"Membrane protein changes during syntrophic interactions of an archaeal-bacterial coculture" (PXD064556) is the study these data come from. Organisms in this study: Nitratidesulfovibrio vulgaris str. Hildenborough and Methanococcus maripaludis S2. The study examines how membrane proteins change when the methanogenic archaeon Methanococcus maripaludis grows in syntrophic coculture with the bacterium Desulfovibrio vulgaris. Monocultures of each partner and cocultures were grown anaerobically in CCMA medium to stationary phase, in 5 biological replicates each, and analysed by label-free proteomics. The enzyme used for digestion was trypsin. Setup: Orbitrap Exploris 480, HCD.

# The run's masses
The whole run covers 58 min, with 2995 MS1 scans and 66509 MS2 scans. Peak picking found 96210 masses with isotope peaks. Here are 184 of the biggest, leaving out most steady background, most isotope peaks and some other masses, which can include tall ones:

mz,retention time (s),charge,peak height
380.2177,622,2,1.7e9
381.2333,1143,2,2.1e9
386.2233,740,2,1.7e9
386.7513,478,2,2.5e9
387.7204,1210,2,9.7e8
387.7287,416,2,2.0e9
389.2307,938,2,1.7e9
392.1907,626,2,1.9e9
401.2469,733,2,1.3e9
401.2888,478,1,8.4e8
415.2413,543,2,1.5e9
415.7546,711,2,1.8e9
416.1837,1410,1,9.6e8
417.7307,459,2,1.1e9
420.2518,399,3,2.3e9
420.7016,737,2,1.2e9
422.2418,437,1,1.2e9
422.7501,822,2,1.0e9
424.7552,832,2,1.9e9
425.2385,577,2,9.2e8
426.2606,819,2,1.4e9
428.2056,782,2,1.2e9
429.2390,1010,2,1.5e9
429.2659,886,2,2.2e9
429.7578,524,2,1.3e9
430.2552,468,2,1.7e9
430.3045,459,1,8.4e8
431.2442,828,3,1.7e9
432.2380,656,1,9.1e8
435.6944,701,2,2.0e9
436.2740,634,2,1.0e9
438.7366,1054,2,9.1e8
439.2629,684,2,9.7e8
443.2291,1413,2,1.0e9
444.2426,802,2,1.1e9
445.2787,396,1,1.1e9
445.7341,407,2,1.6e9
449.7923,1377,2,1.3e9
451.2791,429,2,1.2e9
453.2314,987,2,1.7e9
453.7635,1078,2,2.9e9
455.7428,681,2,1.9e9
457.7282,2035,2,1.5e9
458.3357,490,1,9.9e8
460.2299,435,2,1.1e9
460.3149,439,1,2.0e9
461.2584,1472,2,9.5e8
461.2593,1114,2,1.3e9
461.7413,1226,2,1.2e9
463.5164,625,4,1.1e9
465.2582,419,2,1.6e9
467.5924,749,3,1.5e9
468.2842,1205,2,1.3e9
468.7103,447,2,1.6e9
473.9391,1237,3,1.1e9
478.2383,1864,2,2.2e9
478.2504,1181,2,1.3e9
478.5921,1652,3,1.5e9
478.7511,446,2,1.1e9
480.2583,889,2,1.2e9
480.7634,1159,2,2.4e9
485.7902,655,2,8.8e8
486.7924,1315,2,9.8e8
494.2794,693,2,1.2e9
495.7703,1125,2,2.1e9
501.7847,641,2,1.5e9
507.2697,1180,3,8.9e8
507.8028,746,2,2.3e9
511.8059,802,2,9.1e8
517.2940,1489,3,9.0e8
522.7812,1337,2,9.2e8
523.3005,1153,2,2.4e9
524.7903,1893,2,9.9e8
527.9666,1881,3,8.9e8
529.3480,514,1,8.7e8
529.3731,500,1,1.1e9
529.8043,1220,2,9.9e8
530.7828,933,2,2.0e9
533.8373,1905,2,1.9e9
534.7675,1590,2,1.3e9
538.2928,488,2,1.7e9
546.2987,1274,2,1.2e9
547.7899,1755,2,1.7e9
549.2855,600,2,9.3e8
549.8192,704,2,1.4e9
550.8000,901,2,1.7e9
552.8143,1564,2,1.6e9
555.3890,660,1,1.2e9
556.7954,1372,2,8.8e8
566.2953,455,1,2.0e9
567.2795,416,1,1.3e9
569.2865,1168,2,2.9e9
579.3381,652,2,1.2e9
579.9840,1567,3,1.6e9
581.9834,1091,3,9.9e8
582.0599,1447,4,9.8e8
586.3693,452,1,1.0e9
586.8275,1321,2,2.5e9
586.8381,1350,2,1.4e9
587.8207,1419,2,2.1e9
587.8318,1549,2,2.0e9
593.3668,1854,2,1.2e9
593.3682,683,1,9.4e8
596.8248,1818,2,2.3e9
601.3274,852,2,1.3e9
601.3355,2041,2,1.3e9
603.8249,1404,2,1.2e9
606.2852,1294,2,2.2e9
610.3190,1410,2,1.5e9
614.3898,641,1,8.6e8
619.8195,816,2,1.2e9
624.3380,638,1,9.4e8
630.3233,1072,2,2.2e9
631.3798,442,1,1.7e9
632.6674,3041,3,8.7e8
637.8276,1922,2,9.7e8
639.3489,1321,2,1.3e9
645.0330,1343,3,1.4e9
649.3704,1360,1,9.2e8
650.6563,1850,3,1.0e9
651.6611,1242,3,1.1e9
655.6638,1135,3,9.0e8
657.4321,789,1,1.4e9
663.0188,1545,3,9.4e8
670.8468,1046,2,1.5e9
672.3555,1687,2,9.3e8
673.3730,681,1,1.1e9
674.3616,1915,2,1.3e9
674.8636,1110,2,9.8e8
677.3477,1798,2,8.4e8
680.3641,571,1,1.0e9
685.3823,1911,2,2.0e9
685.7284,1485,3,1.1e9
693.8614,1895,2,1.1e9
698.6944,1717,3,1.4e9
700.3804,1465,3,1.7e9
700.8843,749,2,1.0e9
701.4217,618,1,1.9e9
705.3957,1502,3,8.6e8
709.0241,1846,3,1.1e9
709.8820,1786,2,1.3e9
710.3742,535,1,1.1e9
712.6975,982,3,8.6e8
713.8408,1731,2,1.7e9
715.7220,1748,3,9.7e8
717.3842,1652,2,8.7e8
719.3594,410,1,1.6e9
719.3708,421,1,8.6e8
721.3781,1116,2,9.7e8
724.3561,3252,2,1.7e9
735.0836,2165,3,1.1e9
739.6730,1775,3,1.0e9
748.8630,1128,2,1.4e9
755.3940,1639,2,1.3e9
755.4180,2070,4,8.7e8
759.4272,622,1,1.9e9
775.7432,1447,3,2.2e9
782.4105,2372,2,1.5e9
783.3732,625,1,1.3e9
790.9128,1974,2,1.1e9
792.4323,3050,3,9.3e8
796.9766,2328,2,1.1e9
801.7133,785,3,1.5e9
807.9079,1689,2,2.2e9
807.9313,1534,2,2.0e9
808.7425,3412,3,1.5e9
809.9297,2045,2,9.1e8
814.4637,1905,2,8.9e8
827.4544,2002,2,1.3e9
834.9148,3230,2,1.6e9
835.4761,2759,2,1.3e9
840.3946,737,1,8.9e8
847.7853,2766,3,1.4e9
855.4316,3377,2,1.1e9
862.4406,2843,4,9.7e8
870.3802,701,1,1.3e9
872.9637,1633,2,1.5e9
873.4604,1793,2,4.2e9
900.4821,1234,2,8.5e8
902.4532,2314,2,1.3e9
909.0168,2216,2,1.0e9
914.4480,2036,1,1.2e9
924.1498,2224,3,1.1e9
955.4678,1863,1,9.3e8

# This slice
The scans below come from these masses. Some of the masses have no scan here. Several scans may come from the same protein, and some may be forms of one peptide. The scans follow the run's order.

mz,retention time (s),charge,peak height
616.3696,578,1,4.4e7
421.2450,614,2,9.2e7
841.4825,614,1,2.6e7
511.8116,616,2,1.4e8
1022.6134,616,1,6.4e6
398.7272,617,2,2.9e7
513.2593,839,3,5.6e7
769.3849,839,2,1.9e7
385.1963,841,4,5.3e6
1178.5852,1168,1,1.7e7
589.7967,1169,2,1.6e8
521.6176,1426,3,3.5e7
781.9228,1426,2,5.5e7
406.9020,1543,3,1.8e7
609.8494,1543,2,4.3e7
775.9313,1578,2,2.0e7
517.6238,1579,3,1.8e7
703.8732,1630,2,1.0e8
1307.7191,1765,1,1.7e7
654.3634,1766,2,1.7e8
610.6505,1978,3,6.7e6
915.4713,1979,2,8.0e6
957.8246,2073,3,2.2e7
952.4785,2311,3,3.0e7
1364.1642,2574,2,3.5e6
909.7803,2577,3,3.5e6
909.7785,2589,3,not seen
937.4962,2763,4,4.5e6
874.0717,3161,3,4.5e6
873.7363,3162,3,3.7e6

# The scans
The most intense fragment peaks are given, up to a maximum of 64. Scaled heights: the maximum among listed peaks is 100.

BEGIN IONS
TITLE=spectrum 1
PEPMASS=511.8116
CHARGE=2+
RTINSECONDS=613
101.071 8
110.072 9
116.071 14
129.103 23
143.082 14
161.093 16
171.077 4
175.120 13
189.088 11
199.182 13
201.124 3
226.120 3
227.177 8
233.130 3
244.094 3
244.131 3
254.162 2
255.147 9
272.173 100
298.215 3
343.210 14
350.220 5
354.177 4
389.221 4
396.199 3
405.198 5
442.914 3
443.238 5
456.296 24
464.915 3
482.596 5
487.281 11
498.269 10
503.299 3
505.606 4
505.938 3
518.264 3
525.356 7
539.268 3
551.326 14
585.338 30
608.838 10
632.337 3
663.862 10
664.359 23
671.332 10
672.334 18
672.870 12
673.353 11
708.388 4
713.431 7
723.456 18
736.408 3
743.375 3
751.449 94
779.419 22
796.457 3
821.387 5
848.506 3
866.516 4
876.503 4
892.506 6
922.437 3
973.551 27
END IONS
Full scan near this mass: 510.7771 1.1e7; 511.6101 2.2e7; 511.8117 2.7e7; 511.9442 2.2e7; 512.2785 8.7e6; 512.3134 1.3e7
Top candidate: LLAARPEPR
Probability correct: 99%
Protein: L-glutamate gamma-semialdehyde dehydrogenase (putA, Q725V6, Nitratidesulfovibrio vulgaris)
Fragment annotation:
m/z 175.120: y1
m/z 272.173: y2
m/z 498.269: y4
m/z 796.457: y7
m/z 227.177: b2
m/z 298.215: b3
m/z 525.356: b5
m/z 751.449: b7
m/z 848.506: b8
m/z 254.162: y2-H2O
m/z 255.147: y2-NH3
m/z 708.388: y6-NH3
m/z 779.419: y7-NH3
m/z 892.506: y8-NH3
m/z 199.182: a2
m/z 723.456: a7
m/z 503.299: parent-NH3++
m/z 143.082: internal AA
Apparently also in the isolation window: STQDKPYKEIAPR/3 at m/z 511.61, with b2 189.088, y3 343.210, y4 456.296, y5 585.338, y6 713.431, y7 876.503, y8 973.551

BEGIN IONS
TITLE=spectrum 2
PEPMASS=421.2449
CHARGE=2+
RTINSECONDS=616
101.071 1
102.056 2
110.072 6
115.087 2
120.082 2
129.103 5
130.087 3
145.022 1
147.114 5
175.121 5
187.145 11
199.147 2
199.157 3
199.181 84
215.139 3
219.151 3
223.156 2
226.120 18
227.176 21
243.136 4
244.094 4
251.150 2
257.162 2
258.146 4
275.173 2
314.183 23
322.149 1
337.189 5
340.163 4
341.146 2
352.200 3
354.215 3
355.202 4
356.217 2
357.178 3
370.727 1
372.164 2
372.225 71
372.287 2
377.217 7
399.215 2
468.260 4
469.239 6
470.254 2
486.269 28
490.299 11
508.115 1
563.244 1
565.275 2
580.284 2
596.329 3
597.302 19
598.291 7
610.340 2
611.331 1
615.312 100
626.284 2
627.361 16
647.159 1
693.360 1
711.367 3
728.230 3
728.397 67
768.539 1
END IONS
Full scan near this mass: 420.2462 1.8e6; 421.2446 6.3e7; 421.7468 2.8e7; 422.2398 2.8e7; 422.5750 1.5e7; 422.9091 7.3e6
Top candidate: LLENPQK
Probability correct: 99%
Protein: L-glutamate gamma-semialdehyde dehydrogenase (putA, Q725V6, Nitratidesulfovibrio vulgaris)
Fragment annotation:
m/z 147.114: y1
m/z 275.173: y2
m/z 372.225: y3
m/z 486.269: y4
m/z 615.312: y5
m/z 728.397: y6
m/z 227.176: b2
m/z 356.217: b3
m/z 129.103: y1-H2O
m/z 130.087: y1-NH3
m/z 257.162: y2-H2O
m/z 258.146: y2-NH3
m/z 354.215: y3-H2O
m/z 355.202: y3-NH3
m/z 468.260: y4-H2O
m/z 469.239: y4-NH3
m/z 597.302: y5-H2O
m/z 598.291: y5-NH3
m/z 711.367: y6-NH3
m/z 199.181: a2
m/z 215.139: internal LE-CO
m/z 226.120: internal PQ
m/z 243.136: internal LE
m/z 244.094: internal EN
m/z 340.163: internal NPQ
m/z 341.146: internal ENP
m/z 357.178: internal LEN
m/z 101.071: immonium Q
m/z 102.056: immonium E

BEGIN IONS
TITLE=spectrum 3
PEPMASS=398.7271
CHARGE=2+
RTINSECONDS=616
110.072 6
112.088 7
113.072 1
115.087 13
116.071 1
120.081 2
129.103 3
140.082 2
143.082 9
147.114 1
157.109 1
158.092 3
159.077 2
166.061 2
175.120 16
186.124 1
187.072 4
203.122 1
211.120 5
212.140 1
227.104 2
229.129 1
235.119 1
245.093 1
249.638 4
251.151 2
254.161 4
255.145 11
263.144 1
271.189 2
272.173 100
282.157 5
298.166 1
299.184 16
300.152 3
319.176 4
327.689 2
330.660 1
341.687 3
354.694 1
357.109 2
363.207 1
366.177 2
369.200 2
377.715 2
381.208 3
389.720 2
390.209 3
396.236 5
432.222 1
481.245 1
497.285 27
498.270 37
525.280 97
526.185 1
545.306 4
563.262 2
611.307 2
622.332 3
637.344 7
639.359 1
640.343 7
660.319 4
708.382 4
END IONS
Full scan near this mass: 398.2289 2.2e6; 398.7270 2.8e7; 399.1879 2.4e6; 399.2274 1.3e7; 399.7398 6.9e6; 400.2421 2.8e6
Against scan 1, this peptide measures about 226.17 Da lighter. The two peak together, so the shorter may have broken off the longer in the ion source. The peaks in common include that scan's y1, y2 and y4. Shifted by that mass: scan 1's b5 to 299.184 (b3 here), b7 to 525.280 (b5 here), b8 to 622.332 (b6 here).
Top candidate: AARPEPR
Probability correct: 99%
Protein: L-glutamate gamma-semialdehyde dehydrogenase (putA, Q725V6, Nitratidesulfovibrio vulgaris)
Fragment annotation:
m/z 175.120: y1
m/z 272.173: y2
m/z 498.270: y4
m/z 249.638: y4++
m/z 327.689: y5++
m/z 363.207: y6++
m/z 143.082: b2
m/z 299.184: b3
m/z 396.236: b4
m/z 525.280: b5
m/z 263.144: b5++
m/z 622.332: b6
m/z 157.109: y1-H2O
m/z 158.092: y1-NH3
m/z 254.161: y2-H2O
m/z 255.145: y2-NH3
m/z 481.245: y4-NH3
m/z 637.344: y5-NH3
m/z 319.176: y5-NH3++
m/z 708.382: y6-NH3
m/z 354.694: y6-NH3++
m/z 282.157: b3-NH3
m/z 115.087: a2
m/z 271.189: a3
m/z 497.285: a5
m/z 389.720: parent-H2O++
m/z 390.209: parent-NH3++
m/z 227.104: internal PE
m/z 112.088: immonium R-NH3

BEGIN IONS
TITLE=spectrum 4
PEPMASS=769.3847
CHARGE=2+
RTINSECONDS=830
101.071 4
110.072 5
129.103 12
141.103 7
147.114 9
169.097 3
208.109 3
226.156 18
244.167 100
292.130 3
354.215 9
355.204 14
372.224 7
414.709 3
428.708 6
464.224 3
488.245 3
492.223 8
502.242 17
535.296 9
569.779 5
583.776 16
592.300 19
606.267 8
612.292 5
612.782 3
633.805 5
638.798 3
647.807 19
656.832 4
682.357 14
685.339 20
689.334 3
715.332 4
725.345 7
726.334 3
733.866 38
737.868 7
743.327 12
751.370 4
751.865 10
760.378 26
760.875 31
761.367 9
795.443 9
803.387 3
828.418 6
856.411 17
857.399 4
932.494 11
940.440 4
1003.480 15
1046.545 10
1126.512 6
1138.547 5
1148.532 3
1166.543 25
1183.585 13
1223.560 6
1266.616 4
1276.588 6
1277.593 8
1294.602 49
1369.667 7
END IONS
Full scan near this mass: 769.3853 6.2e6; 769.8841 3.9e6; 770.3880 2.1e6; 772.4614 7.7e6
Top candidate: APGEHNHLFYQPK
Probability correct: 99%
Protein: L-glutamate gamma-semialdehyde dehydrogenase (putA, Q725V6, Nitratidesulfovibrio vulgaris)
Fragment annotation:
m/z 147.114: y1
m/z 244.167: y2
m/z 372.224: y3
m/z 535.296: y4
m/z 682.357: y5
m/z 795.443: y6
m/z 932.494: y7
m/z 1046.545: y8
m/z 592.300: y9++
m/z 656.832: y10++
m/z 1369.667: y11
m/z 685.339: y11++
m/z 733.866: y12++
m/z 169.097: b2
m/z 492.223: b5
m/z 606.267: b6
m/z 743.327: b7
m/z 856.411: b8
m/z 428.708: b8++
m/z 1003.480: b9
m/z 502.242: b9++
m/z 1166.543: b10
m/z 583.776: b10++
m/z 1294.602: b11
m/z 647.807: b11++
m/z 129.103: y1-H2O
m/z 226.156: y2-H2O
m/z 354.215: y3-H2O
m/z 355.204: y3-NH3
m/z 725.345: y12-NH3++
m/z 208.109: b3-H2O
m/z 1148.532: b10-H2O
m/z 1276.588: b11-H2O
m/z 638.798: b11-H2O++
m/z 141.103: a2
m/z 464.224: a5
m/z 715.332: a7
m/z 828.418: a8
m/z 1138.547: a10
m/z 760.378: parent-H2O++
m/z 760.875: parent-NH3++
m/z 292.130: internal YQ
m/z 101.071: immonium Q
m/z 110.072: immonium H
m/z 1277.593: b11-H2O isotope

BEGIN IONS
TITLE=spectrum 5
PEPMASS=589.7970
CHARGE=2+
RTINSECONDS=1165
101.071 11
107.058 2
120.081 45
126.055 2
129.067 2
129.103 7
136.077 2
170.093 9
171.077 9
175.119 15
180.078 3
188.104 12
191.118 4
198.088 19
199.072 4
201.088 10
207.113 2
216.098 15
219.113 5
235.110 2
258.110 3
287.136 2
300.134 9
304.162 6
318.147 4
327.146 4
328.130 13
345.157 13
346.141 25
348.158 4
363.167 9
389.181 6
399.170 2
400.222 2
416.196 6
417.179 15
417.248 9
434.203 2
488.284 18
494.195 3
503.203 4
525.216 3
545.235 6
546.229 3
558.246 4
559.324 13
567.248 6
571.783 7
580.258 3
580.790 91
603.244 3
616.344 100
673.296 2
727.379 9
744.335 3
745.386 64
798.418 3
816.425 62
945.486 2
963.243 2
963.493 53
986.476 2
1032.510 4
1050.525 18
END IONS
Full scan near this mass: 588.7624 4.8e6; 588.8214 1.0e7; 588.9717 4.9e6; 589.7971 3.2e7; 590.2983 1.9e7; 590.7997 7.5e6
Top candidate: QSFAEGAALER
Probability correct: 99%
Protein: L-glutamate gamma-semialdehyde dehydrogenase (putA, Q725V6, Nitratidesulfovibrio vulgaris)
Fragment annotation:
m/z 175.119: y1
m/z 304.162: y2
m/z 417.248: y3
m/z 488.284: y4
m/z 559.324: y5
m/z 616.344: y6
m/z 745.386: y7
m/z 816.425: y8
m/z 963.493: y9
m/z 1050.525: y10
m/z 216.098: b2
m/z 363.167: b3
m/z 434.203: b4
m/z 287.136: y2-NH3
m/z 400.222: y3-NH3
m/z 727.379: y7-H2O
m/z 798.418: y8-H2O
m/z 945.486: y9-H2O
m/z 1032.510: y10-H2O
m/z 198.088: b2-H2O
m/z 199.072: b2-NH3
m/z 345.157: b3-H2O
m/z 346.141: b3-NH3
m/z 416.196: b4-H2O
m/z 417.179: b4-NH3
m/z 545.235: b5-H2O
m/z 603.244: b6-NH3
m/z 673.296: b7-H2O
m/z 744.335: b8-H2O
m/z 101.071: a1
m/z 188.104: a2
m/z 580.790: parent-H2O++
m/z 129.067: internal GA
m/z 191.118: internal FA-CO
m/z 201.088: internal AE
m/z 207.113: internal SF-CO
m/z 219.113: internal FA
m/z 235.110: internal SF
m/z 258.110: internal AEG
m/z 348.158: internal FAE
m/z 120.081: immonium F

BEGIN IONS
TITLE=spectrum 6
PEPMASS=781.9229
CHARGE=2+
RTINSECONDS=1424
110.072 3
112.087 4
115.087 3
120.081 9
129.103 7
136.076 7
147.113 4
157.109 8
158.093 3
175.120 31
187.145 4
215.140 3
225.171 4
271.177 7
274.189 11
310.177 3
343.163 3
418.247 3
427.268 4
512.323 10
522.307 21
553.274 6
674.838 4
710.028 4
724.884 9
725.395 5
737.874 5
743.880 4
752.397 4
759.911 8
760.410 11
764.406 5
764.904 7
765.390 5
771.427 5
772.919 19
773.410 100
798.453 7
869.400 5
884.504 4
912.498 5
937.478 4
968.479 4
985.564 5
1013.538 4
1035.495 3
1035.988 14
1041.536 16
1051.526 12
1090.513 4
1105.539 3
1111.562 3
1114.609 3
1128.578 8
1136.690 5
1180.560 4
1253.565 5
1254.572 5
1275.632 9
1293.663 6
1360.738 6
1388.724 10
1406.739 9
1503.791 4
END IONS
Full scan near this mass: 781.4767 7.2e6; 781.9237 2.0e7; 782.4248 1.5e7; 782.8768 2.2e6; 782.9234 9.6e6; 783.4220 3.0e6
Top candidate: RLLENTANESFLR
Probability correct: 99%
Protein: L-glutamate gamma-semialdehyde dehydrogenase (putA, Q725V6, Nitratidesulfovibrio vulgaris)
Fragment annotation:
m/z 175.120: y1
m/z 522.307: y4
m/z 765.390: y6
m/z 937.478: y8
m/z 1051.526: y9
m/z 1180.560: y10
m/z 1293.663: y11
m/z 1406.739: y12
m/z 512.323: b4
m/z 798.453: b7
m/z 912.498: b8
m/z 1041.536: b9
m/z 1128.578: b10
m/z 1275.632: b11
m/z 1388.724: b12
m/z 157.109: y1-H2O
m/z 158.093: y1-NH3
m/z 271.177: y2-NH3
m/z 418.247: y3-NH3
m/z 1111.562: b10-NH3
m/z 884.504: a8
m/z 1013.538: a9
m/z 1360.738: a12
m/z 772.919: parent-H2O++
m/z 773.410: parent-NH3++
m/z 112.087: immonium R-NH3
m/z 120.081: immonium F

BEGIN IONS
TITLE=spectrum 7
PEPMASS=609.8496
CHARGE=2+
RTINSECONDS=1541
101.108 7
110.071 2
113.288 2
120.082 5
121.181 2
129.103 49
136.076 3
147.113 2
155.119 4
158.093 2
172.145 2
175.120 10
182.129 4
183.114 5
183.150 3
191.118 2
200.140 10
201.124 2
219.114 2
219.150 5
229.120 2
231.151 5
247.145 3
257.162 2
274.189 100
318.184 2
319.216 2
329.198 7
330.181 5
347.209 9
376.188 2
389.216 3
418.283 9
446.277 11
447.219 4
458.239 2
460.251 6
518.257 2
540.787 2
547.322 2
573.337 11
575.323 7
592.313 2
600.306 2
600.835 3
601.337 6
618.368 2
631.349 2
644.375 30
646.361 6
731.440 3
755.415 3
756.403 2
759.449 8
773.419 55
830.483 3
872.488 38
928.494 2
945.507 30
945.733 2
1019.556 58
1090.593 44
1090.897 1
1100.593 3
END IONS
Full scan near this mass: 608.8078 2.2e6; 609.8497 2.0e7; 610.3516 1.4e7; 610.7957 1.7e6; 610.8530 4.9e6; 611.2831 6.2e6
Top candidate: KAFVEALADVR
Probability correct: 99%
Protein: L-glutamate gamma-semialdehyde dehydrogenase (putA, Q725V6, Nitratidesulfovibrio vulgaris)
Fragment annotation:
m/z 175.120: y1
m/z 274.189: y2
m/z 389.216: y3
m/z 460.251: y4
m/z 573.337: y5
m/z 644.375: y6
m/z 773.419: y7
m/z 872.488: y8
m/z 1019.556: y9
m/z 1090.593: y10
m/z 200.140: b2
m/z 347.209: b3
m/z 446.277: b4
m/z 575.323: b5
m/z 646.361: b6
m/z 759.449: b7
m/z 830.483: b8
m/z 945.507: b9
m/z 158.093: y1-NH3
m/z 257.162: y2-NH3
m/z 755.415: y7-H2O
m/z 182.129: b2-H2O
m/z 183.114: b2-NH3
m/z 329.198: b3-H2O
m/z 330.181: b3-NH3
m/z 101.108: a1
m/z 172.145: a2
m/z 319.216: a3
m/z 418.283: a4
m/z 547.322: a5
m/z 618.368: a6
m/z 601.337: parent-NH3++
m/z 191.118: internal AF-CO
m/z 201.124: internal VE-CO
m/z 219.114: internal AF
m/z 219.150: internal FV-CO
m/z 229.120: internal VE
m/z 247.145: internal FV
m/z 318.184: internal AFV
m/z 376.188: internal FVE
m/z 120.082: immonium F

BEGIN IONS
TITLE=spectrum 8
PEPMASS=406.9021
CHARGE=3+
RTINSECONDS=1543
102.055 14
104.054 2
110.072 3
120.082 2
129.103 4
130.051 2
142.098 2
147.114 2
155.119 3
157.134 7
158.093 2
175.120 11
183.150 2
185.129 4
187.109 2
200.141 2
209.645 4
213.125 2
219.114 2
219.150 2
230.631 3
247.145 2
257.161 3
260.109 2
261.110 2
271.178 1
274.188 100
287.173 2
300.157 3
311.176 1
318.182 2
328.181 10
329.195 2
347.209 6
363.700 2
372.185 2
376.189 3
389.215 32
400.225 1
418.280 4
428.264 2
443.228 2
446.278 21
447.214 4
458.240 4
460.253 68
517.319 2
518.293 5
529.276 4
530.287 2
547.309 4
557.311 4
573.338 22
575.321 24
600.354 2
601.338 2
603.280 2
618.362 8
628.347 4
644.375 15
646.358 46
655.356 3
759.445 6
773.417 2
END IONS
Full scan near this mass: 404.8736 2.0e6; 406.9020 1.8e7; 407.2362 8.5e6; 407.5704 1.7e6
The same neutral mass as scan 7, in a different charge state and at about the same time. Shared peaks include that scan's b7, y1, y2, y3, y4, y5, y6 and y7.
Top candidate: KAFVEALADVR
Probability correct: 99%
Protein: L-glutamate gamma-semialdehyde dehydrogenase (putA, Q725V6, Nitratidesulfovibrio vulgaris)
Fragment annotation:
m/z 175.120: y1
m/z 274.188: y2
m/z 389.215: y3
m/z 460.253: y4
m/z 230.631: y4++
m/z 573.338: y5
m/z 287.173: y5++
m/z 644.375: y6
m/z 773.417: y7
m/z 200.141: b2
m/z 347.209: b3
m/z 446.278: b4
m/z 575.321: b5
m/z 646.358: b6
m/z 759.445: b7
m/z 158.093: y1-NH3
m/z 257.161: y2-NH3
m/z 372.185: y3-NH3
m/z 443.228: y4-NH3
m/z 329.195: b3-H2O
m/z 428.264: b4-H2O
m/z 557.311: b5-H2O
m/z 628.347: b6-H2O
m/z 418.280: a4
m/z 618.362: a6
m/z 157.134: internal AL-CO
m/z 185.129: internal AL
m/z 219.114: internal AF
m/z 219.150: internal FV-CO
m/z 247.145: internal FV
m/z 300.157: internal VEA
m/z 318.182: internal AFV
m/z 376.189: internal FVE
m/z 102.055: immonium E
m/z 120.082: immonium F

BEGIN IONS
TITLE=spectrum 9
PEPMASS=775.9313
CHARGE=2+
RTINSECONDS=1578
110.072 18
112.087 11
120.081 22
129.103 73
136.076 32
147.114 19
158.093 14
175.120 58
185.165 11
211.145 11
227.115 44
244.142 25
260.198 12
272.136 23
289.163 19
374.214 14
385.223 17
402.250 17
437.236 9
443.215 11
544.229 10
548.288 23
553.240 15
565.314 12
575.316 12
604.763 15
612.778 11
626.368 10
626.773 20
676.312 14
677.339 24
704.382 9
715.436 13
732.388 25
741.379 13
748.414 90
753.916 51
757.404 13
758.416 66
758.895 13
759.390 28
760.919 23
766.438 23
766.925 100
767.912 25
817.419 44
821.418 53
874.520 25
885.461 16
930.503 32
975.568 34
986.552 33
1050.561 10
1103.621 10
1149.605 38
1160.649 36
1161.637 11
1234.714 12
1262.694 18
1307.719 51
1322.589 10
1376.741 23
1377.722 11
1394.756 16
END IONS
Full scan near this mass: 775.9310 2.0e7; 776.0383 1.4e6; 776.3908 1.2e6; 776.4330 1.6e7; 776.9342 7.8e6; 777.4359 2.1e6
Top candidate: SRFGQTVPLYIGGR
Probability correct: 99%
Protein: L-glutamate gamma-semialdehyde dehydrogenase (putA, Q725V6, Nitratidesulfovibrio vulgaris)
Fragment annotation:
m/z 175.120: y1
m/z 289.163: y3
m/z 402.250: y4
m/z 565.314: y5
m/z 874.520: y8
m/z 975.568: y9
m/z 1103.621: y10
m/z 1160.649: y11
m/z 1307.719: y12
m/z 244.142: b2
m/z 677.339: b6
m/z 437.236: b8++
m/z 986.552: b9
m/z 1149.605: b10
m/z 575.316: b10++
m/z 1262.694: b11
m/z 1376.741: b13
m/z 158.093: y1-NH3
m/z 272.136: y3-NH3
m/z 385.223: y4-NH3
m/z 548.288: y5-NH3
m/z 758.416: y7-NH3
m/z 227.115: b2-NH3
m/z 759.390: b7-NH3
m/z 766.925: parent-H2O++
m/z 211.145: internal PL
m/z 112.087: immonium R-NH3
m/z 120.081: immonium F
m/z 136.076: immonium Y

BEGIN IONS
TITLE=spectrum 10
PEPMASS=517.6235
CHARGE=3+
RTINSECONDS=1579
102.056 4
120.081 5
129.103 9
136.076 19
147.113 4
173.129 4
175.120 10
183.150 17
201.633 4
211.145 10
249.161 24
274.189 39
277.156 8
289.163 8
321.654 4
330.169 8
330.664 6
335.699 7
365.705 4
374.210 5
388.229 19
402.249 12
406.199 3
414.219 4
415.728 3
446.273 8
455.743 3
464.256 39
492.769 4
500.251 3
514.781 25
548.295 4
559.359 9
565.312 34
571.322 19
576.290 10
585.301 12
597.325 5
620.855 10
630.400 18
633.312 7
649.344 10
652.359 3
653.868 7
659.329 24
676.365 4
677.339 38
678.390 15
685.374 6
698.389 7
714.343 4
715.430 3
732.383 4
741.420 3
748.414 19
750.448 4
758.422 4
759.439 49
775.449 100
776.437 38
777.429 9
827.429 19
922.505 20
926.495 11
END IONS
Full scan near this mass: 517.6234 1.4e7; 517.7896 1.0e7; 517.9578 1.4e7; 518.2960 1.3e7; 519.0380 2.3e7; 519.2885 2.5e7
The same neutral mass as scan 9, at another charge and at about the same time. Shared peaks include scan 9's b6, y1, y3, y4 and y5.
Top candidate: SRFGQTVPLYIGGR
Probability correct: 99%
Protein: L-glutamate gamma-semialdehyde dehydrogenase (putA, Q725V6, Nitratidesulfovibrio vulgaris)
Fragment annotation:
m/z 175.120: y1
m/z 289.163: y3
m/z 402.249: y4
m/z 565.312: y5
m/z 678.390: y6
m/z 775.449: y7
m/z 388.229: y7++
m/z 576.290: b5
m/z 677.339: b6
m/z 758.422: y7-NH3
m/z 659.329: b6-H2O
m/z 330.169: b6-H2O++
m/z 330.664: b6-NH3++
m/z 548.295: a5
m/z 649.344: a6
m/z 374.210: internal PLY
m/z 120.081: immonium F
m/z 136.076: immonium Y
Apparently also in the isolation window: IYEALSLAR/2 at m/z 518.30, with b2 277.156, b3 406.199, y4 446.273, y5 559.359, y6 630.400, y7 759.439, y8 922.505

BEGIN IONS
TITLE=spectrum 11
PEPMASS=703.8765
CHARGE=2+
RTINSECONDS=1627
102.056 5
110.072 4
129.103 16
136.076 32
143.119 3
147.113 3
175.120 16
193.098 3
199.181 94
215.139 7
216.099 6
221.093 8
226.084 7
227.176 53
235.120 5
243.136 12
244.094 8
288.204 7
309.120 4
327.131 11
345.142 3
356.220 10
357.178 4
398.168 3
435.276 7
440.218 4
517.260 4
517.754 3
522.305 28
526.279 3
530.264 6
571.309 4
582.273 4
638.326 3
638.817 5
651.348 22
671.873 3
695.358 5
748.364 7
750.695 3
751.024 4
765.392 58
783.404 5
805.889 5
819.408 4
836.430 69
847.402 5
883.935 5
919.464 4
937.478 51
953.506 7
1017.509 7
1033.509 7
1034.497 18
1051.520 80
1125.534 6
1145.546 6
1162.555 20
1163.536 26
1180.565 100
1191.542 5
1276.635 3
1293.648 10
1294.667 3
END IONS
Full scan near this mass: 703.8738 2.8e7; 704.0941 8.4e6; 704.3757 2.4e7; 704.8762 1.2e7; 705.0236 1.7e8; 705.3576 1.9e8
Relative to scan 6, this peptide measures about 156.09 Da lighter. Recurring here: scan 6's y1, y4, y6, y8, y9, y10 and y11. Shifted by that mass: scan 6's b4 to 356.220 (b3 here).
Top candidate: LLENTANESFLR
Probability correct: 90%
Protein: L-glutamate gamma-semialdehyde dehydrogenase (putA, Q725V6, Nitratidesulfovibrio vulgaris)
Fragment annotation:
m/z 175.120: y1
m/z 288.204: y2
m/z 435.276: y3
m/z 522.305: y4
m/z 651.348: y5
m/z 765.392: y6
m/z 836.430: y7
m/z 937.478: y8
m/z 1051.520: y9
m/z 1180.565: y10
m/z 1293.648: y11
m/z 227.176: b2
m/z 356.220: b3
m/z 571.309: b5
m/z 748.364: y6-NH3
m/z 819.408: y7-NH3
m/z 919.464: y8-H2O
m/z 1033.509: y9-H2O
m/z 1034.497: y9-NH3
m/z 517.260: y9-H2O++
m/z 517.754: y9-NH3++
m/z 1162.555: y10-H2O
m/z 1163.536: y10-NH3
m/z 582.273: y10-NH3++
m/z 638.326: y11-H2O++
m/z 638.817: y11-NH3++
m/z 199.181: a2
m/z 695.358: parent-NH3++
m/z 215.139: internal LE-CO
m/z 216.099: internal NT
m/z 226.084: internal EN-H2O
m/z 243.136: internal LE
m/z 244.094: internal EN
m/z 327.131: internal ENT-H2O
m/z 345.142: internal ENT
m/z 357.178: internal LEN
m/z 102.056: immonium E

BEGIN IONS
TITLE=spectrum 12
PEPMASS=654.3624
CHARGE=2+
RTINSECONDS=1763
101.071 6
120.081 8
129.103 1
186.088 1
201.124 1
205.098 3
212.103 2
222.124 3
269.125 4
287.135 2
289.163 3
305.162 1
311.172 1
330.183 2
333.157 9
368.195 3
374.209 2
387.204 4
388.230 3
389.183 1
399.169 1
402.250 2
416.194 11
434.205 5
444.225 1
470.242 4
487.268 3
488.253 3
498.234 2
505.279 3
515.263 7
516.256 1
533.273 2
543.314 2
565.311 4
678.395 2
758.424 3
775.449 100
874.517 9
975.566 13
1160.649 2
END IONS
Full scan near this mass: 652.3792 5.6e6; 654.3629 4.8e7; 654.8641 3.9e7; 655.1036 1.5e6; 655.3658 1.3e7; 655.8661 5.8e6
Relative to scan 9, the neutral mass is about 243.14 Da lighter. Recurring here: scan 9's y3, y4, y5, y8, y9 and y11. Moved by the same mass: that scan's b6 to 434.205 (b4 here).
Top candidate: FGQTVPLYIGGR
Probability correct: 99%
Protein: L-glutamate gamma-semialdehyde dehydrogenase (putA, Q725V6, Nitratidesulfovibrio vulgaris)
Fragment annotation:
m/z 289.163: y3
m/z 402.250: y4
m/z 565.311: y5
m/z 678.395: y6
m/z 775.449: y7
m/z 388.230: y7++
m/z 874.517: y8
m/z 975.566: y9
m/z 1160.649: y11
m/z 205.098: b2
m/z 333.157: b3
m/z 434.205: b4
m/z 533.273: b5
m/z 758.424: y7-NH3
m/z 543.314: y10-H2O++
m/z 416.194: b4-H2O
m/z 515.263: b5-H2O
m/z 305.162: a3
m/z 505.279: a5
m/z 186.088: internal GQ
m/z 201.124: internal TV
m/z 269.125: internal GQT-H2O
m/z 287.135: internal GQT
m/z 374.209: internal PLY
m/z 101.071: immonium Q
m/z 120.081: immonium F

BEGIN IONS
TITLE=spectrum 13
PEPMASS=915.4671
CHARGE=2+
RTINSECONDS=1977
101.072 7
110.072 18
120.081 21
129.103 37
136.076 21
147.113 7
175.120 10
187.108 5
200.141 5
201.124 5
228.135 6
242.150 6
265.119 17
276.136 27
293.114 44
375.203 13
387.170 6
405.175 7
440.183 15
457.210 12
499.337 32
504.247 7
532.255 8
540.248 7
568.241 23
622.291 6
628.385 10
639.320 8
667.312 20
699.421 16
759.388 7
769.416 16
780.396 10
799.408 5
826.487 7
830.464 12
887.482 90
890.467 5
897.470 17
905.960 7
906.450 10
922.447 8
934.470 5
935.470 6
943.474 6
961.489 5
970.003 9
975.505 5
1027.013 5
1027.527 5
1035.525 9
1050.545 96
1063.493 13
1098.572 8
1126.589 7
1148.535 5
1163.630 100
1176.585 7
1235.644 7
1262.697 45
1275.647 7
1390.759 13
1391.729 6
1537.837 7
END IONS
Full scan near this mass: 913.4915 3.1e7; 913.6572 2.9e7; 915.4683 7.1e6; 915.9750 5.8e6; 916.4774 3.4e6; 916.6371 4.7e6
Top candidate: YEFQVLYGMAEPVRK
Probability correct: 99%
Protein: L-glutamate gamma-semialdehyde dehydrogenase (putA, Q725V6, Nitratidesulfovibrio vulgaris)
Fragment annotation:
m/z 147.113: y1
m/z 499.337: y4
m/z 628.385: y5
m/z 699.421: y6
m/z 830.464: y7
m/z 887.482: y8
m/z 1050.545: y9
m/z 1163.630: y10
m/z 1262.697: y11
m/z 1390.759: y12
m/z 1537.837: y13
m/z 769.416: y13++
m/z 293.114: b2
m/z 440.183: b3
m/z 568.241: b4
m/z 667.312: b5
m/z 780.396: b6
m/z 129.103: y1-H2O
m/z 265.119: a2
m/z 540.248: a4
m/z 639.320: a5
m/z 200.141: internal QV-CO
m/z 228.135: internal QV
m/z 276.136: internal FQ
m/z 375.203: internal FQV
m/z 504.247: internal EFQV
m/z 101.072: immonium Q
m/z 120.081: immonium F
m/z 136.076: immonium Y

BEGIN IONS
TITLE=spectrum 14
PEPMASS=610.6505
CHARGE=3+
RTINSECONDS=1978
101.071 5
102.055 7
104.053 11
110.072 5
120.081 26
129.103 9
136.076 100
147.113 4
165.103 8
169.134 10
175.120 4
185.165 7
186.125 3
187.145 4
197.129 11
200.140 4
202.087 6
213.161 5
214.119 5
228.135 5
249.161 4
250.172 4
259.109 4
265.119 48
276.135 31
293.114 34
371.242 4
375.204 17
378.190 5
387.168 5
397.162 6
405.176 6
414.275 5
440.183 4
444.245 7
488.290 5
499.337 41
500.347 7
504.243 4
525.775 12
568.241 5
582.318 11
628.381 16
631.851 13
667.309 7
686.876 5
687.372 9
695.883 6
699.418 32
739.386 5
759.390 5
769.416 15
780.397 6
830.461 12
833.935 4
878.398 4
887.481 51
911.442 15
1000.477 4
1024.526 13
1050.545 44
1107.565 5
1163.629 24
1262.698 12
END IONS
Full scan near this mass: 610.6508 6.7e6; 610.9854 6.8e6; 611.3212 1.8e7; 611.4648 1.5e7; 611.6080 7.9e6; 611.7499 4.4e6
Same neutral mass as scan 13, at another charge and at about the same time. Recurring here: scan 13's y5, y6, y7, y8, y9, y10, y11 and y13++.
Top candidate: YEFQVLYGMAEPVRK
Probability correct: 99%
Protein: L-glutamate gamma-semialdehyde dehydrogenase (putA, Q725V6, Nitratidesulfovibrio vulgaris)
Fragment annotation:
m/z 147.113: y1
m/z 499.337: y4
m/z 250.172: y4++
m/z 628.381: y5
m/z 699.418: y6
m/z 830.461: y7
m/z 887.481: y8
m/z 444.245: y8++
m/z 1050.545: y9
m/z 525.775: y9++
m/z 1163.629: y10
m/z 582.318: y10++
m/z 1262.698: y11
m/z 631.851: y11++
m/z 695.883: y12++
m/z 769.416: y13++
m/z 833.935: y14++
m/z 293.114: b2
m/z 440.183: b3
m/z 568.241: b4
m/z 667.309: b5
m/z 780.397: b6
m/z 1000.477: b8
m/z 129.103: y1-H2O
m/z 686.876: y12-H2O++
m/z 687.372: y12-NH3++
m/z 265.119: a2
m/z 169.134: internal PV-CO
m/z 185.165: internal VL-CO
m/z 197.129: internal PV
m/z 200.140: internal QV-CO
m/z 213.161: internal VL
m/z 228.135: internal QV
m/z 276.135: internal FQ
m/z 375.204: internal FQV
m/z 387.168: internal EFQ-H2O
m/z 405.176: internal EFQ
m/z 488.290: internal FQVL
m/z 101.071: immonium Q
m/z 102.055: immonium E
m/z 104.053: immonium M
m/z 120.081: immonium F
m/z 136.076: immonium Y

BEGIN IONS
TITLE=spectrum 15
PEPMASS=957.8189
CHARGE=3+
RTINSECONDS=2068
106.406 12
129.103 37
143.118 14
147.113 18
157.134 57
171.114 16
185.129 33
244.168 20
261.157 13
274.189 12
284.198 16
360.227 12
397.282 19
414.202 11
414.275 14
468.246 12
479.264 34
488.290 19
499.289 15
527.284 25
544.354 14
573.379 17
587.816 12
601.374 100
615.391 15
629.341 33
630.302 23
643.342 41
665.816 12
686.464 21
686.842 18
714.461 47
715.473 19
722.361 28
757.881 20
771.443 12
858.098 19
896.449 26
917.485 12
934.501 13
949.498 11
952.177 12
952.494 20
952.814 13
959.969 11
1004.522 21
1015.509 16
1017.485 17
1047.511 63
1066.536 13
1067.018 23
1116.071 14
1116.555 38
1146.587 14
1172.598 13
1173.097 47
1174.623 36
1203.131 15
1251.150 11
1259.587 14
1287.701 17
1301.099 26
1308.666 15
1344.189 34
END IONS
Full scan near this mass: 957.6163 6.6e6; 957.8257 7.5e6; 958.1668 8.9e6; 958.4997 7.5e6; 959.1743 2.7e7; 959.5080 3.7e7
Top candidate: AIADGVIVVDKTMSSGFNMYKPADVNK as its M+1 isotope
Probability correct: 90%
Protein: Methyl-coenzyme M reductase subunit beta (mcrB, Q6LWZ9, Methanococcus maripaludis)
Fragment annotation:
m/z 147.113: y1
m/z 261.157: y2
m/z 360.227: y3
m/z 643.342: y6
m/z 771.443: y7
m/z 934.501: y8
m/z 1172.598: y21++
m/z 185.129: b2
m/z 527.284: b6
m/z 129.103: y1-H2O
m/z 917.485: y8-NH3
m/z 959.969: b19-H2O++
m/z 157.134: a2
m/z 499.289: a6
m/z 1173.097: y21++ isotope

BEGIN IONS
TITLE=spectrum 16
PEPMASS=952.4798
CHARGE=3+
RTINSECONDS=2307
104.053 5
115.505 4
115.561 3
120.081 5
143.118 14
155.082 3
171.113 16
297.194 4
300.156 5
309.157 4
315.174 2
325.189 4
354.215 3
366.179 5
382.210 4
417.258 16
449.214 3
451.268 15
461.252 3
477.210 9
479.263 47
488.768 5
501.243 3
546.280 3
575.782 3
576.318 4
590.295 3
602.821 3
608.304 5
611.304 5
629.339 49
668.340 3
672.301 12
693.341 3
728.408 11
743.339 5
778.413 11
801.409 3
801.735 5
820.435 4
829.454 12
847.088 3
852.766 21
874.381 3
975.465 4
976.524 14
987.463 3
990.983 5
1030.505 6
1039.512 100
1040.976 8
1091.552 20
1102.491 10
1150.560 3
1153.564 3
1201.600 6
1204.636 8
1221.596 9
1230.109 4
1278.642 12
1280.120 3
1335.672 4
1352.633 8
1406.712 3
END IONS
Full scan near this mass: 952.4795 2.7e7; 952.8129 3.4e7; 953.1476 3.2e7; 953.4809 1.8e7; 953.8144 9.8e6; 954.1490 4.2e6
Top candidate: AVEPGPGGLPPFTNDAMIDFTVPDNRK
Probability correct: 99%
Protein: L-glutamate gamma-semialdehyde dehydrogenase (putA, Q725V6, Nitratidesulfovibrio vulgaris)
Fragment annotation:
m/z 417.258: y3
m/z 629.339: y5
m/z 315.174: y5++
m/z 728.408: y6
m/z 829.454: y7
m/z 976.524: y8
m/z 488.768: y8++
m/z 1091.552: y9
m/z 546.280: y9++
m/z 1204.636: y10
m/z 602.821: y10++
m/z 1335.672: y11
m/z 668.340: y11++
m/z 1406.712: y12
m/z 990.983: y17++
m/z 1039.512: y18++
m/z 1201.600: y22++
m/z 1230.109: y23++
m/z 1278.642: y24++
m/z 171.113: b2
m/z 300.156: b3
m/z 608.304: b7
m/z 778.413: b9
m/z 1030.505: y18-H2O++
m/z 1221.596: y23-NH3++
m/z 590.295: b7-H2O
m/z 143.118: a2
m/z 155.082: internal PG
m/z 309.157: internal PGPG
m/z 325.189: internal PGGL
m/z 366.179: internal PGPGG
m/z 479.263: internal PGPGGL
m/z 672.301: internal PPFTND
m/z 104.053: immonium M
m/z 120.081: immonium F

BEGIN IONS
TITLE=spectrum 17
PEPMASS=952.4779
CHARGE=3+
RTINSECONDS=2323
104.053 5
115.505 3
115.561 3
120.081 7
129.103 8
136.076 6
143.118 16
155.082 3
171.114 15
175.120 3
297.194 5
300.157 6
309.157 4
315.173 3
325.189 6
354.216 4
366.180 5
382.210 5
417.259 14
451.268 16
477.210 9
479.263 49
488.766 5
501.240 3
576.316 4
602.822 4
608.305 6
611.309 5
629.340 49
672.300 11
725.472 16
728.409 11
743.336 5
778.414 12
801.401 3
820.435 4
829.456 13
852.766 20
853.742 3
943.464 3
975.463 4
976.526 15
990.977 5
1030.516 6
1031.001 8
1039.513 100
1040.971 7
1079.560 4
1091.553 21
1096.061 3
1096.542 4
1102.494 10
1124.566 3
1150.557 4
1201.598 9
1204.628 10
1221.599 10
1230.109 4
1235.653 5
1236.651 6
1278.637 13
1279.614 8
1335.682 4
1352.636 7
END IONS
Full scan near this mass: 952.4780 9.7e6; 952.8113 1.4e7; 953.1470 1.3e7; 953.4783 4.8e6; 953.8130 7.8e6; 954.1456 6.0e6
The same precursor as scan 16 and at about the same time. Shared peaks include that scan's y10, y10++, y11, y17++, y18++, y22++, y23++ and y24++.
Top candidate: AVEPGPGGLPPFTNDAMIDFTVPDNRK
Probability correct: 99%
Protein: L-glutamate gamma-semialdehyde dehydrogenase (putA, Q725V6, Nitratidesulfovibrio vulgaris)
Fragment annotation:
m/z 417.259: y3
m/z 629.340: y5
m/z 315.173: y5++
m/z 728.409: y6
m/z 829.456: y7
m/z 976.526: y8
m/z 488.766: y8++
m/z 1091.553: y9
m/z 1204.628: y10
m/z 602.822: y10++
m/z 1335.682: y11
m/z 990.977: y17++
m/z 1039.513: y18++
m/z 1096.061: y19++
m/z 1124.566: y20++
m/z 1201.598: y22++
m/z 1230.109: y23++
m/z 1278.637: y24++
m/z 852.766: y24+++
m/z 171.114: b2
m/z 300.157: b3
m/z 608.305: b7
m/z 778.414: b9
m/z 129.103: y1-H2O
m/z 1031.001: y18-NH3++
m/z 1221.599: y23-NH3++
m/z 143.118: a2
m/z 155.082: internal PG
m/z 309.157: internal PGPG
m/z 325.189: internal PGGL
m/z 366.180: internal PGPGG
m/z 479.263: internal PGPGGL
m/z 672.300: internal PPFTND
m/z 104.053: immonium M
m/z 120.081: immonium F

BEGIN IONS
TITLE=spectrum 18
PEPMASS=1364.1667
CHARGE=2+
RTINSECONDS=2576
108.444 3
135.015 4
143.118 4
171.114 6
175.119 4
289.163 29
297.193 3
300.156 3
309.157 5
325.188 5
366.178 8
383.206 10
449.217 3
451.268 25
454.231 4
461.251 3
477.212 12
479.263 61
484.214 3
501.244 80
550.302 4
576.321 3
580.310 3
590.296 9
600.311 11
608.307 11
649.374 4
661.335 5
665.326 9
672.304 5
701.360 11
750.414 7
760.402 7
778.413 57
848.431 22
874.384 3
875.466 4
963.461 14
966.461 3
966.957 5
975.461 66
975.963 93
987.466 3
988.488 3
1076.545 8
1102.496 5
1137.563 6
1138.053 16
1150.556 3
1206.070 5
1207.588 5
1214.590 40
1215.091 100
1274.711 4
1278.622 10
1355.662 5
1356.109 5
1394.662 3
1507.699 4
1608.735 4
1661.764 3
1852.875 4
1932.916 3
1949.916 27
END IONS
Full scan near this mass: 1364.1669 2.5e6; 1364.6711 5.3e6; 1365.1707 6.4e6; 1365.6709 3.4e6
Compared with scan 17, the neutral mass is about 128.09 Da lighter. Shared peaks include scan 17's b2, b3, b7 and b9. Shifted by that mass: scan 17's y3 to 289.163 (y2 here), y5 to 501.244 (y4 here), y6 to 600.311 (y5 here), y7 to 701.360 (y6 here), y8 to 848.431 (y7 here).
Top candidate: AVEPGPGGLPPFTNDAMIDFTVPDNR
Probability correct: 99%
Protein: L-glutamate gamma-semialdehyde dehydrogenase (putA, Q725V6, Nitratidesulfovibrio vulgaris)
Fragment annotation:
m/z 175.119: y1
m/z 289.163: y2
m/z 501.244: y4
m/z 600.311: y5
m/z 701.360: y6
m/z 848.431: y7
m/z 963.461: y8
m/z 1076.545: y9
m/z 1207.588: y10
m/z 1278.622: y11
m/z 1507.699: y13
m/z 1608.735: y14
m/z 1852.875: y16
m/z 1949.916: y17
m/z 975.461: y17++
m/z 1214.590: y23++
m/z 171.114: b2
m/z 300.156: b3
m/z 454.231: b5
m/z 608.307: b7
m/z 665.326: b8
m/z 778.413: b9
m/z 875.466: b10
m/z 484.214: y4-NH3
m/z 966.461: y17-H2O++
m/z 966.957: y17-NH3++
m/z 1206.070: y23-NH3++
m/z 590.296: b7-H2O
m/z 760.402: b9-H2O
m/z 143.118: a2
m/z 580.310: a7
m/z 750.414: a9
m/z 1355.662: parent-NH3++
m/z 309.157: internal PGPG
m/z 325.188: internal PGGL
m/z 366.178: internal PGPGG
m/z 479.263: internal PGPGGL
m/z 672.304: internal PPFTND
m/z 975.963: y17++ isotope
m/z 1215.091: y23++ isotope

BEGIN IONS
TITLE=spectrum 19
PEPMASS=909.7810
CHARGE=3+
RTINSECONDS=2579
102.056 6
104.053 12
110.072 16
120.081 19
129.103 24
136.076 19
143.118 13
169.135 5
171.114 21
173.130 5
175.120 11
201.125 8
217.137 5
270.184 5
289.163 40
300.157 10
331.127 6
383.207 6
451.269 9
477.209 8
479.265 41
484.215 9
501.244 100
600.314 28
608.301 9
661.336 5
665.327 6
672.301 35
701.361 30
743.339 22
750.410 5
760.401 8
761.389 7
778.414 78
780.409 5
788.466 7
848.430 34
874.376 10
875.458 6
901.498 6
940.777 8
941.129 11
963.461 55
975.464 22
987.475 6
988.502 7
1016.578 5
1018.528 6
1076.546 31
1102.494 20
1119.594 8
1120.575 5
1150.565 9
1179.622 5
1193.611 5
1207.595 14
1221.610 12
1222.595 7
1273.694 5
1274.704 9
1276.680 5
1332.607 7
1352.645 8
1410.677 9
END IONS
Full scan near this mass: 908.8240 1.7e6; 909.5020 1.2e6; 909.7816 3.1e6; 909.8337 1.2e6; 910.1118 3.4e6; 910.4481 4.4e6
Same neutral mass as scan 18, in a different charge state and at about the same time. Shared peaks include scan 18's y4, y5, y6, y7, y8, y9, y10 and y17++.
Top candidate: AVEPGPGGLPPFTNDAMIDFTVPDNR
Probability correct: 99%
Protein: L-glutamate gamma-semialdehyde dehydrogenase (putA, Q725V6, Nitratidesulfovibrio vulgaris)
Fragment annotation:
m/z 175.120: y1
m/z 289.163: y2
m/z 501.244: y4
m/z 600.314: y5
m/z 701.361: y6
m/z 848.430: y7
m/z 963.461: y8
m/z 1076.546: y9
m/z 1207.595: y10
m/z 975.464: y17++
m/z 171.114: b2
m/z 300.157: b3
m/z 608.301: b7
m/z 665.327: b8
m/z 778.414: b9
m/z 1119.594: b12
m/z 484.215: y4-NH3
m/z 760.401: b9-H2O
m/z 143.118: a2
m/z 173.130: internal TV-CO
m/z 201.125: internal TV
m/z 331.127: internal TND
m/z 479.265: internal PGPGGL
m/z 672.301: internal PPFTND
m/z 102.056: immonium E
m/z 104.053: immonium M
m/z 120.081: immonium F

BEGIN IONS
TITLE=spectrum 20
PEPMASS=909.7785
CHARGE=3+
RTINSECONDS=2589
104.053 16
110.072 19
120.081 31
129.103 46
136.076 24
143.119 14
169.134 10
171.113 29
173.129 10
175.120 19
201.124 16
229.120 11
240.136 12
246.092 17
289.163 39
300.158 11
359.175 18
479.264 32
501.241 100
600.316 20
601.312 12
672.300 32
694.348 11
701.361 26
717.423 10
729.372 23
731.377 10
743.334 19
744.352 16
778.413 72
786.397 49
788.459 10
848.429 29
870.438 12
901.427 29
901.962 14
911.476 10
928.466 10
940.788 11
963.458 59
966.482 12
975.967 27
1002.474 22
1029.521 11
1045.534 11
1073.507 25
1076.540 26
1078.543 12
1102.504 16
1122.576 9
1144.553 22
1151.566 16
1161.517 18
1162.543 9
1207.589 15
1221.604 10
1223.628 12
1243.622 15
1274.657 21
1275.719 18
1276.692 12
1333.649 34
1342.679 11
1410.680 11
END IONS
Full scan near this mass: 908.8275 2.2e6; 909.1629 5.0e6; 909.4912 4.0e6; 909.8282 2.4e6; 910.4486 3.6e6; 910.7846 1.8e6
The same neutral mass as scan 18, in a different charge state and at about the same time. Shared peaks include scan 18's y2, y4, y5, y6, y7, y8, y9 and y10.
Top candidate: AVEPGPGGLPPFTNDAMIDFTVPDNR
Probability correct: 90%
Protein: L-glutamate gamma-semialdehyde dehydrogenase (putA, Q725V6, Nitratidesulfovibrio vulgaris)
Fragment annotation:
m/z 175.120: y1
m/z 289.163: y2
m/z 501.241: y4
m/z 600.316: y5
m/z 701.361: y6
m/z 848.429: y7
m/z 963.458: y8
m/z 1076.540: y9
m/z 1207.589: y10
m/z 171.113: b2
m/z 300.158: b3
m/z 778.413: b9
m/z 143.119: a2
m/z 479.264: internal PGPGGL
m/z 672.300: internal PPFTND
m/z 104.053: immonium M
m/z 120.081: immonium F
Apparently also in the isolation window: NMITGAAQMDGAIIVVAATDGPMPQTR/3 at m/z 910.45, with b2 246.092, b3 359.175, y6 729.372, y7 786.397, y8 901.427, y9 1002.474, y10 1073.507, y11 1144.553, y12 1243.622, y13 1342.679

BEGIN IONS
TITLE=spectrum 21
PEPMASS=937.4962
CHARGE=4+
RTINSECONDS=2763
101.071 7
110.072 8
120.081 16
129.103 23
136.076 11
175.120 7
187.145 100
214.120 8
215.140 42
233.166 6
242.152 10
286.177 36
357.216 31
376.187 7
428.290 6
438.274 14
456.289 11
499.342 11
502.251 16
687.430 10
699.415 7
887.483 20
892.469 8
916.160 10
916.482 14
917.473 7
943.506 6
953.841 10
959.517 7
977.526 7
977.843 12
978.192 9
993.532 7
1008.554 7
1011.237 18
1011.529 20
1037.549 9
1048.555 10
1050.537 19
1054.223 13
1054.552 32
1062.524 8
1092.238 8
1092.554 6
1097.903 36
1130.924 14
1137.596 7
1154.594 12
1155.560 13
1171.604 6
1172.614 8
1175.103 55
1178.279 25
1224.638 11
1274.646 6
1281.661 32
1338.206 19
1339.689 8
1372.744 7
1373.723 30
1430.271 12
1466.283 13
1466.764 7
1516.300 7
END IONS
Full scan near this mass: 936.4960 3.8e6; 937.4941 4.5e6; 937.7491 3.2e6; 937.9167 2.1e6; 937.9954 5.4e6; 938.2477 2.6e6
Compared with scan 14, the neutral mass is about 1917.03 Da heavier. Recurring here: scan 14's y4, y6, y8 and y9.
Top candidate: TIAAVMETALALNVPEHRYEFQVLYGMAEPVRK
Probability correct: 99%
Protein: L-glutamate gamma-semialdehyde dehydrogenase (putA, Q725V6, Nitratidesulfovibrio vulgaris)
Fragment annotation:
m/z 499.342: y4
m/z 699.415: y6
m/z 887.483: y8
m/z 1050.537: y9
m/z 993.532: y16++
m/z 1175.103: y19++
m/z 1224.638: y20++
m/z 1281.661: y21++
m/z 1338.206: y22++
m/z 892.469: y22+++
m/z 1373.723: y23++
m/z 916.160: y23+++
m/z 1430.271: y24++
m/z 953.841: y24+++
m/z 977.526: y25+++
m/z 1516.300: y26++
m/z 1054.223: y27+++
m/z 1097.903: y28+++
m/z 1130.924: y29+++
m/z 1154.594: y30+++
m/z 1178.279: y31+++
m/z 215.140: b2
m/z 286.177: b3
m/z 357.216: b4
m/z 456.289: b5
m/z 959.517: b18++
m/z 129.103: y1-H2O
m/z 1372.744: y12-H2O
m/z 438.274: b5-H2O
m/z 1054.552: b11-H2O
m/z 187.145: a2
m/z 428.290: a5
m/z 214.120: internal NV
m/z 242.152: internal AAV
m/z 101.071: immonium Q
m/z 110.072: immonium H
m/z 120.081: immonium F
m/z 136.076: immonium Y

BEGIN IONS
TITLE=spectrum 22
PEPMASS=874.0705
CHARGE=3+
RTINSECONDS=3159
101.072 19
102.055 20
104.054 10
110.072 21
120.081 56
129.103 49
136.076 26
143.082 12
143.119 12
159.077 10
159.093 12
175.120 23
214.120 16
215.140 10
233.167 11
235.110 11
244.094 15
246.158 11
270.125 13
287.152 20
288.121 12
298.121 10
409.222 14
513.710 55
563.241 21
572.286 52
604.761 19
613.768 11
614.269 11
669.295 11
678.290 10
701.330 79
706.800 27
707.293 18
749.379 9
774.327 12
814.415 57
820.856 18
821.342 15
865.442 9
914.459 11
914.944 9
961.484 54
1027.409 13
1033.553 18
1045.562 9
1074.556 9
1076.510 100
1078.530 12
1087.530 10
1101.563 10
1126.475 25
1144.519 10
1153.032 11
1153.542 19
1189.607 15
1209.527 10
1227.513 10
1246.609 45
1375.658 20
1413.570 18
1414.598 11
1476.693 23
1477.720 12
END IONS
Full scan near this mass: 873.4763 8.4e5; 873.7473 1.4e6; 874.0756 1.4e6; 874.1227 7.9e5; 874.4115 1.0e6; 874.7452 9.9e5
Top candidate: QWDQAYHDVTEGIDFLEYYAR as its M+1 isotope
Probability correct: 98%
Protein: L-glutamate gamma-semialdehyde dehydrogenase (putA, Q725V6, Nitratidesulfovibrio vulgaris)
Fragment annotation:
m/z 175.120: y1
m/z 246.158: y2
m/z 409.222: y3
m/z 572.286: y4
m/z 701.330: y5
m/z 814.415: y6
m/z 961.484: y7
m/z 1076.510: y8
m/z 1189.607: y9
m/z 1246.609: y10
m/z 1375.658: y11
m/z 1153.032: y19++
m/z 1144.519: y19-NH3++
m/z 298.121: b2-NH3
m/z 774.327: b6-H2O
m/z 513.710: b8-H2O++
m/z 1126.475: b9-NH3
m/z 563.241: b9-H2O++
m/z 1227.513: b10-NH3
m/z 613.768: b10-H2O++
m/z 678.290: b11-H2O++
m/z 1413.570: b12-NH3
m/z 706.800: b12-H2O++
m/z 707.293: b12-NH3++
m/z 820.856: b14-H2O++
m/z 821.342: b14-NH3++
m/z 101.072: a1
m/z 287.152: a2
m/z 235.110: internal AY
m/z 244.094: internal DQ
m/z 288.121: internal TEG
m/z 102.055: immonium E
m/z 110.072: immonium H
m/z 120.081: immonium F
m/z 136.076: immonium Y
m/z 159.093: immonium W
m/z 614.269: b10-H2O++ isotope
m/z 1153.542: y19++ isotope

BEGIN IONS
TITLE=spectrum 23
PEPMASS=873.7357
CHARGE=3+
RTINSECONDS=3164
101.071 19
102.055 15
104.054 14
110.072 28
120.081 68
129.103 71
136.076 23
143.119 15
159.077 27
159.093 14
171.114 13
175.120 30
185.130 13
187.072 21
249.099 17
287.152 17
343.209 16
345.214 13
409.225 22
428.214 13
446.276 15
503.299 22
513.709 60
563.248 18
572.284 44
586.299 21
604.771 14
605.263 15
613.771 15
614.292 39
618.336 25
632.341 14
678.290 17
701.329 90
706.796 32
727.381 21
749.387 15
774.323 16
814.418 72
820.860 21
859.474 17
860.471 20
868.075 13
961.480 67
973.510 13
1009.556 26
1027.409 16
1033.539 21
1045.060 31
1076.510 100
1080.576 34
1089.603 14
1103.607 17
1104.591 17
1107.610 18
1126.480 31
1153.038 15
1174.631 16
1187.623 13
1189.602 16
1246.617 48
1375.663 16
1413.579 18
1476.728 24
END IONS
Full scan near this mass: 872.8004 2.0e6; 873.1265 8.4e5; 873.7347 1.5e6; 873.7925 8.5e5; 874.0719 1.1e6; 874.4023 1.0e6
Top candidate: QWDQAYHDVTEGIDFLEYYAR
Probability correct: 99%
Protein: L-glutamate gamma-semialdehyde dehydrogenase (putA, Q725V6, Nitratidesulfovibrio vulgaris)
Fragment annotation:
m/z 175.120: y1
m/z 409.225: y3
m/z 572.284: y4
m/z 701.329: y5
m/z 814.418: y6
m/z 961.480: y7
m/z 1076.510: y8
m/z 1189.602: y9
m/z 1246.617: y10
m/z 1375.663: y11
m/z 1476.728: y12
m/z 1153.038: y19++
m/z 586.299: y9-H2O++
m/z 774.323: b6-H2O
m/z 1027.409: b8-NH3
m/z 513.709: b8-H2O++
m/z 1126.480: b9-NH3
m/z 563.248: b9-H2O++
m/z 613.771: b10-H2O++
m/z 678.290: b11-H2O++
m/z 1413.579: b12-NH3
m/z 706.796: b12-H2O++
m/z 820.860: b14-H2O++
m/z 101.071: a1
m/z 287.152: a2
m/z 868.075: parent-NH3+++
m/z 143.119: internal GI-CO
m/z 159.077: internal EG-CO
m/z 171.114: internal GI
m/z 187.072: internal EG
m/z 102.055: immonium E
m/z 110.072: immonium H
m/z 120.081: immonium F
m/z 136.076: immonium Y
m/z 159.093: immonium W

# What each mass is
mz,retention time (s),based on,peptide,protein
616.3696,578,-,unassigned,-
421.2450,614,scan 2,LLENPQK,putA
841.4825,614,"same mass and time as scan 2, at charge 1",LLENPQK,putA
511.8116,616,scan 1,LLAARPEPR,putA
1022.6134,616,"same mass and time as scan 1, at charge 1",LLAARPEPR,putA
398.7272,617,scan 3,AARPEPR,putA
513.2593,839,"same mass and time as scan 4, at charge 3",APGEHNHLFYQPK,putA
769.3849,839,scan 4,APGEHNHLFYQPK,putA
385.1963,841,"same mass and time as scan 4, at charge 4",APGEHNHLFYQPK,putA
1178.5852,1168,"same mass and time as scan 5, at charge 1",QSFAEGAALER,putA
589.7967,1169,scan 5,QSFAEGAALER,putA
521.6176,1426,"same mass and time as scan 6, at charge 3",RLLENTANESFLR,putA
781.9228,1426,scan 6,RLLENTANESFLR,putA
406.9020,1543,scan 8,KAFVEALADVR,putA
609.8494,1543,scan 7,KAFVEALADVR,putA
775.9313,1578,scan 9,SRFGQTVPLYIGGR,putA
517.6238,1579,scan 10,SRFGQTVPLYIGGR,putA
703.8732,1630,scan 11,LLENTANESFLR,putA
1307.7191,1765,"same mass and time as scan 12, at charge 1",FGQTVPLYIGGR,putA
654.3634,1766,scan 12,FGQTVPLYIGGR,putA
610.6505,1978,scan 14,YEFQVLYGMAEPVRK,putA
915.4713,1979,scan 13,YEFQVLYGMAEPVRK,putA
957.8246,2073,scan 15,AIADGVIVVDKTMSSGFNMYKPADVNK as its M+1 isotope,mcrB
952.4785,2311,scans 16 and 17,AVEPGPGGLPPFTNDAMIDFTVPDNRK,putA
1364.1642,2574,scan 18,AVEPGPGGLPPFTNDAMIDFTVPDNR,putA
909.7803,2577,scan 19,AVEPGPGGLPPFTNDAMIDFTVPDNR,putA
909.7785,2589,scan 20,AVEPGPGGLPPFTNDAMIDFTVPDNR,putA
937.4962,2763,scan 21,TIAAVMETALALNVPEHRYEFQVLYGMAEPVRK,putA
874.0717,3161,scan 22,QWDQAYHDVTEGIDFLEYYAR as its M+1 isotope,putA
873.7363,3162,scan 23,QWDQAYHDVTEGIDFLEYYAR,putA

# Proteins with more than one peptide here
- Scans 1, 2, 3, 4, 5, 6, 7, 8, 9, 10, 11, 12, 13, 14, 16, 17, 18, 19, 20, 21, 22 and 23: 15 peptides of L-glutamate gamma-semialdehyde dehydrogenase (putA, Q725V6, Nitratidesulfovibrio vulgaris). These scans cover residues 365-397, 425-455, 460-519, 601-621 and 635-647 of its 1006 residues.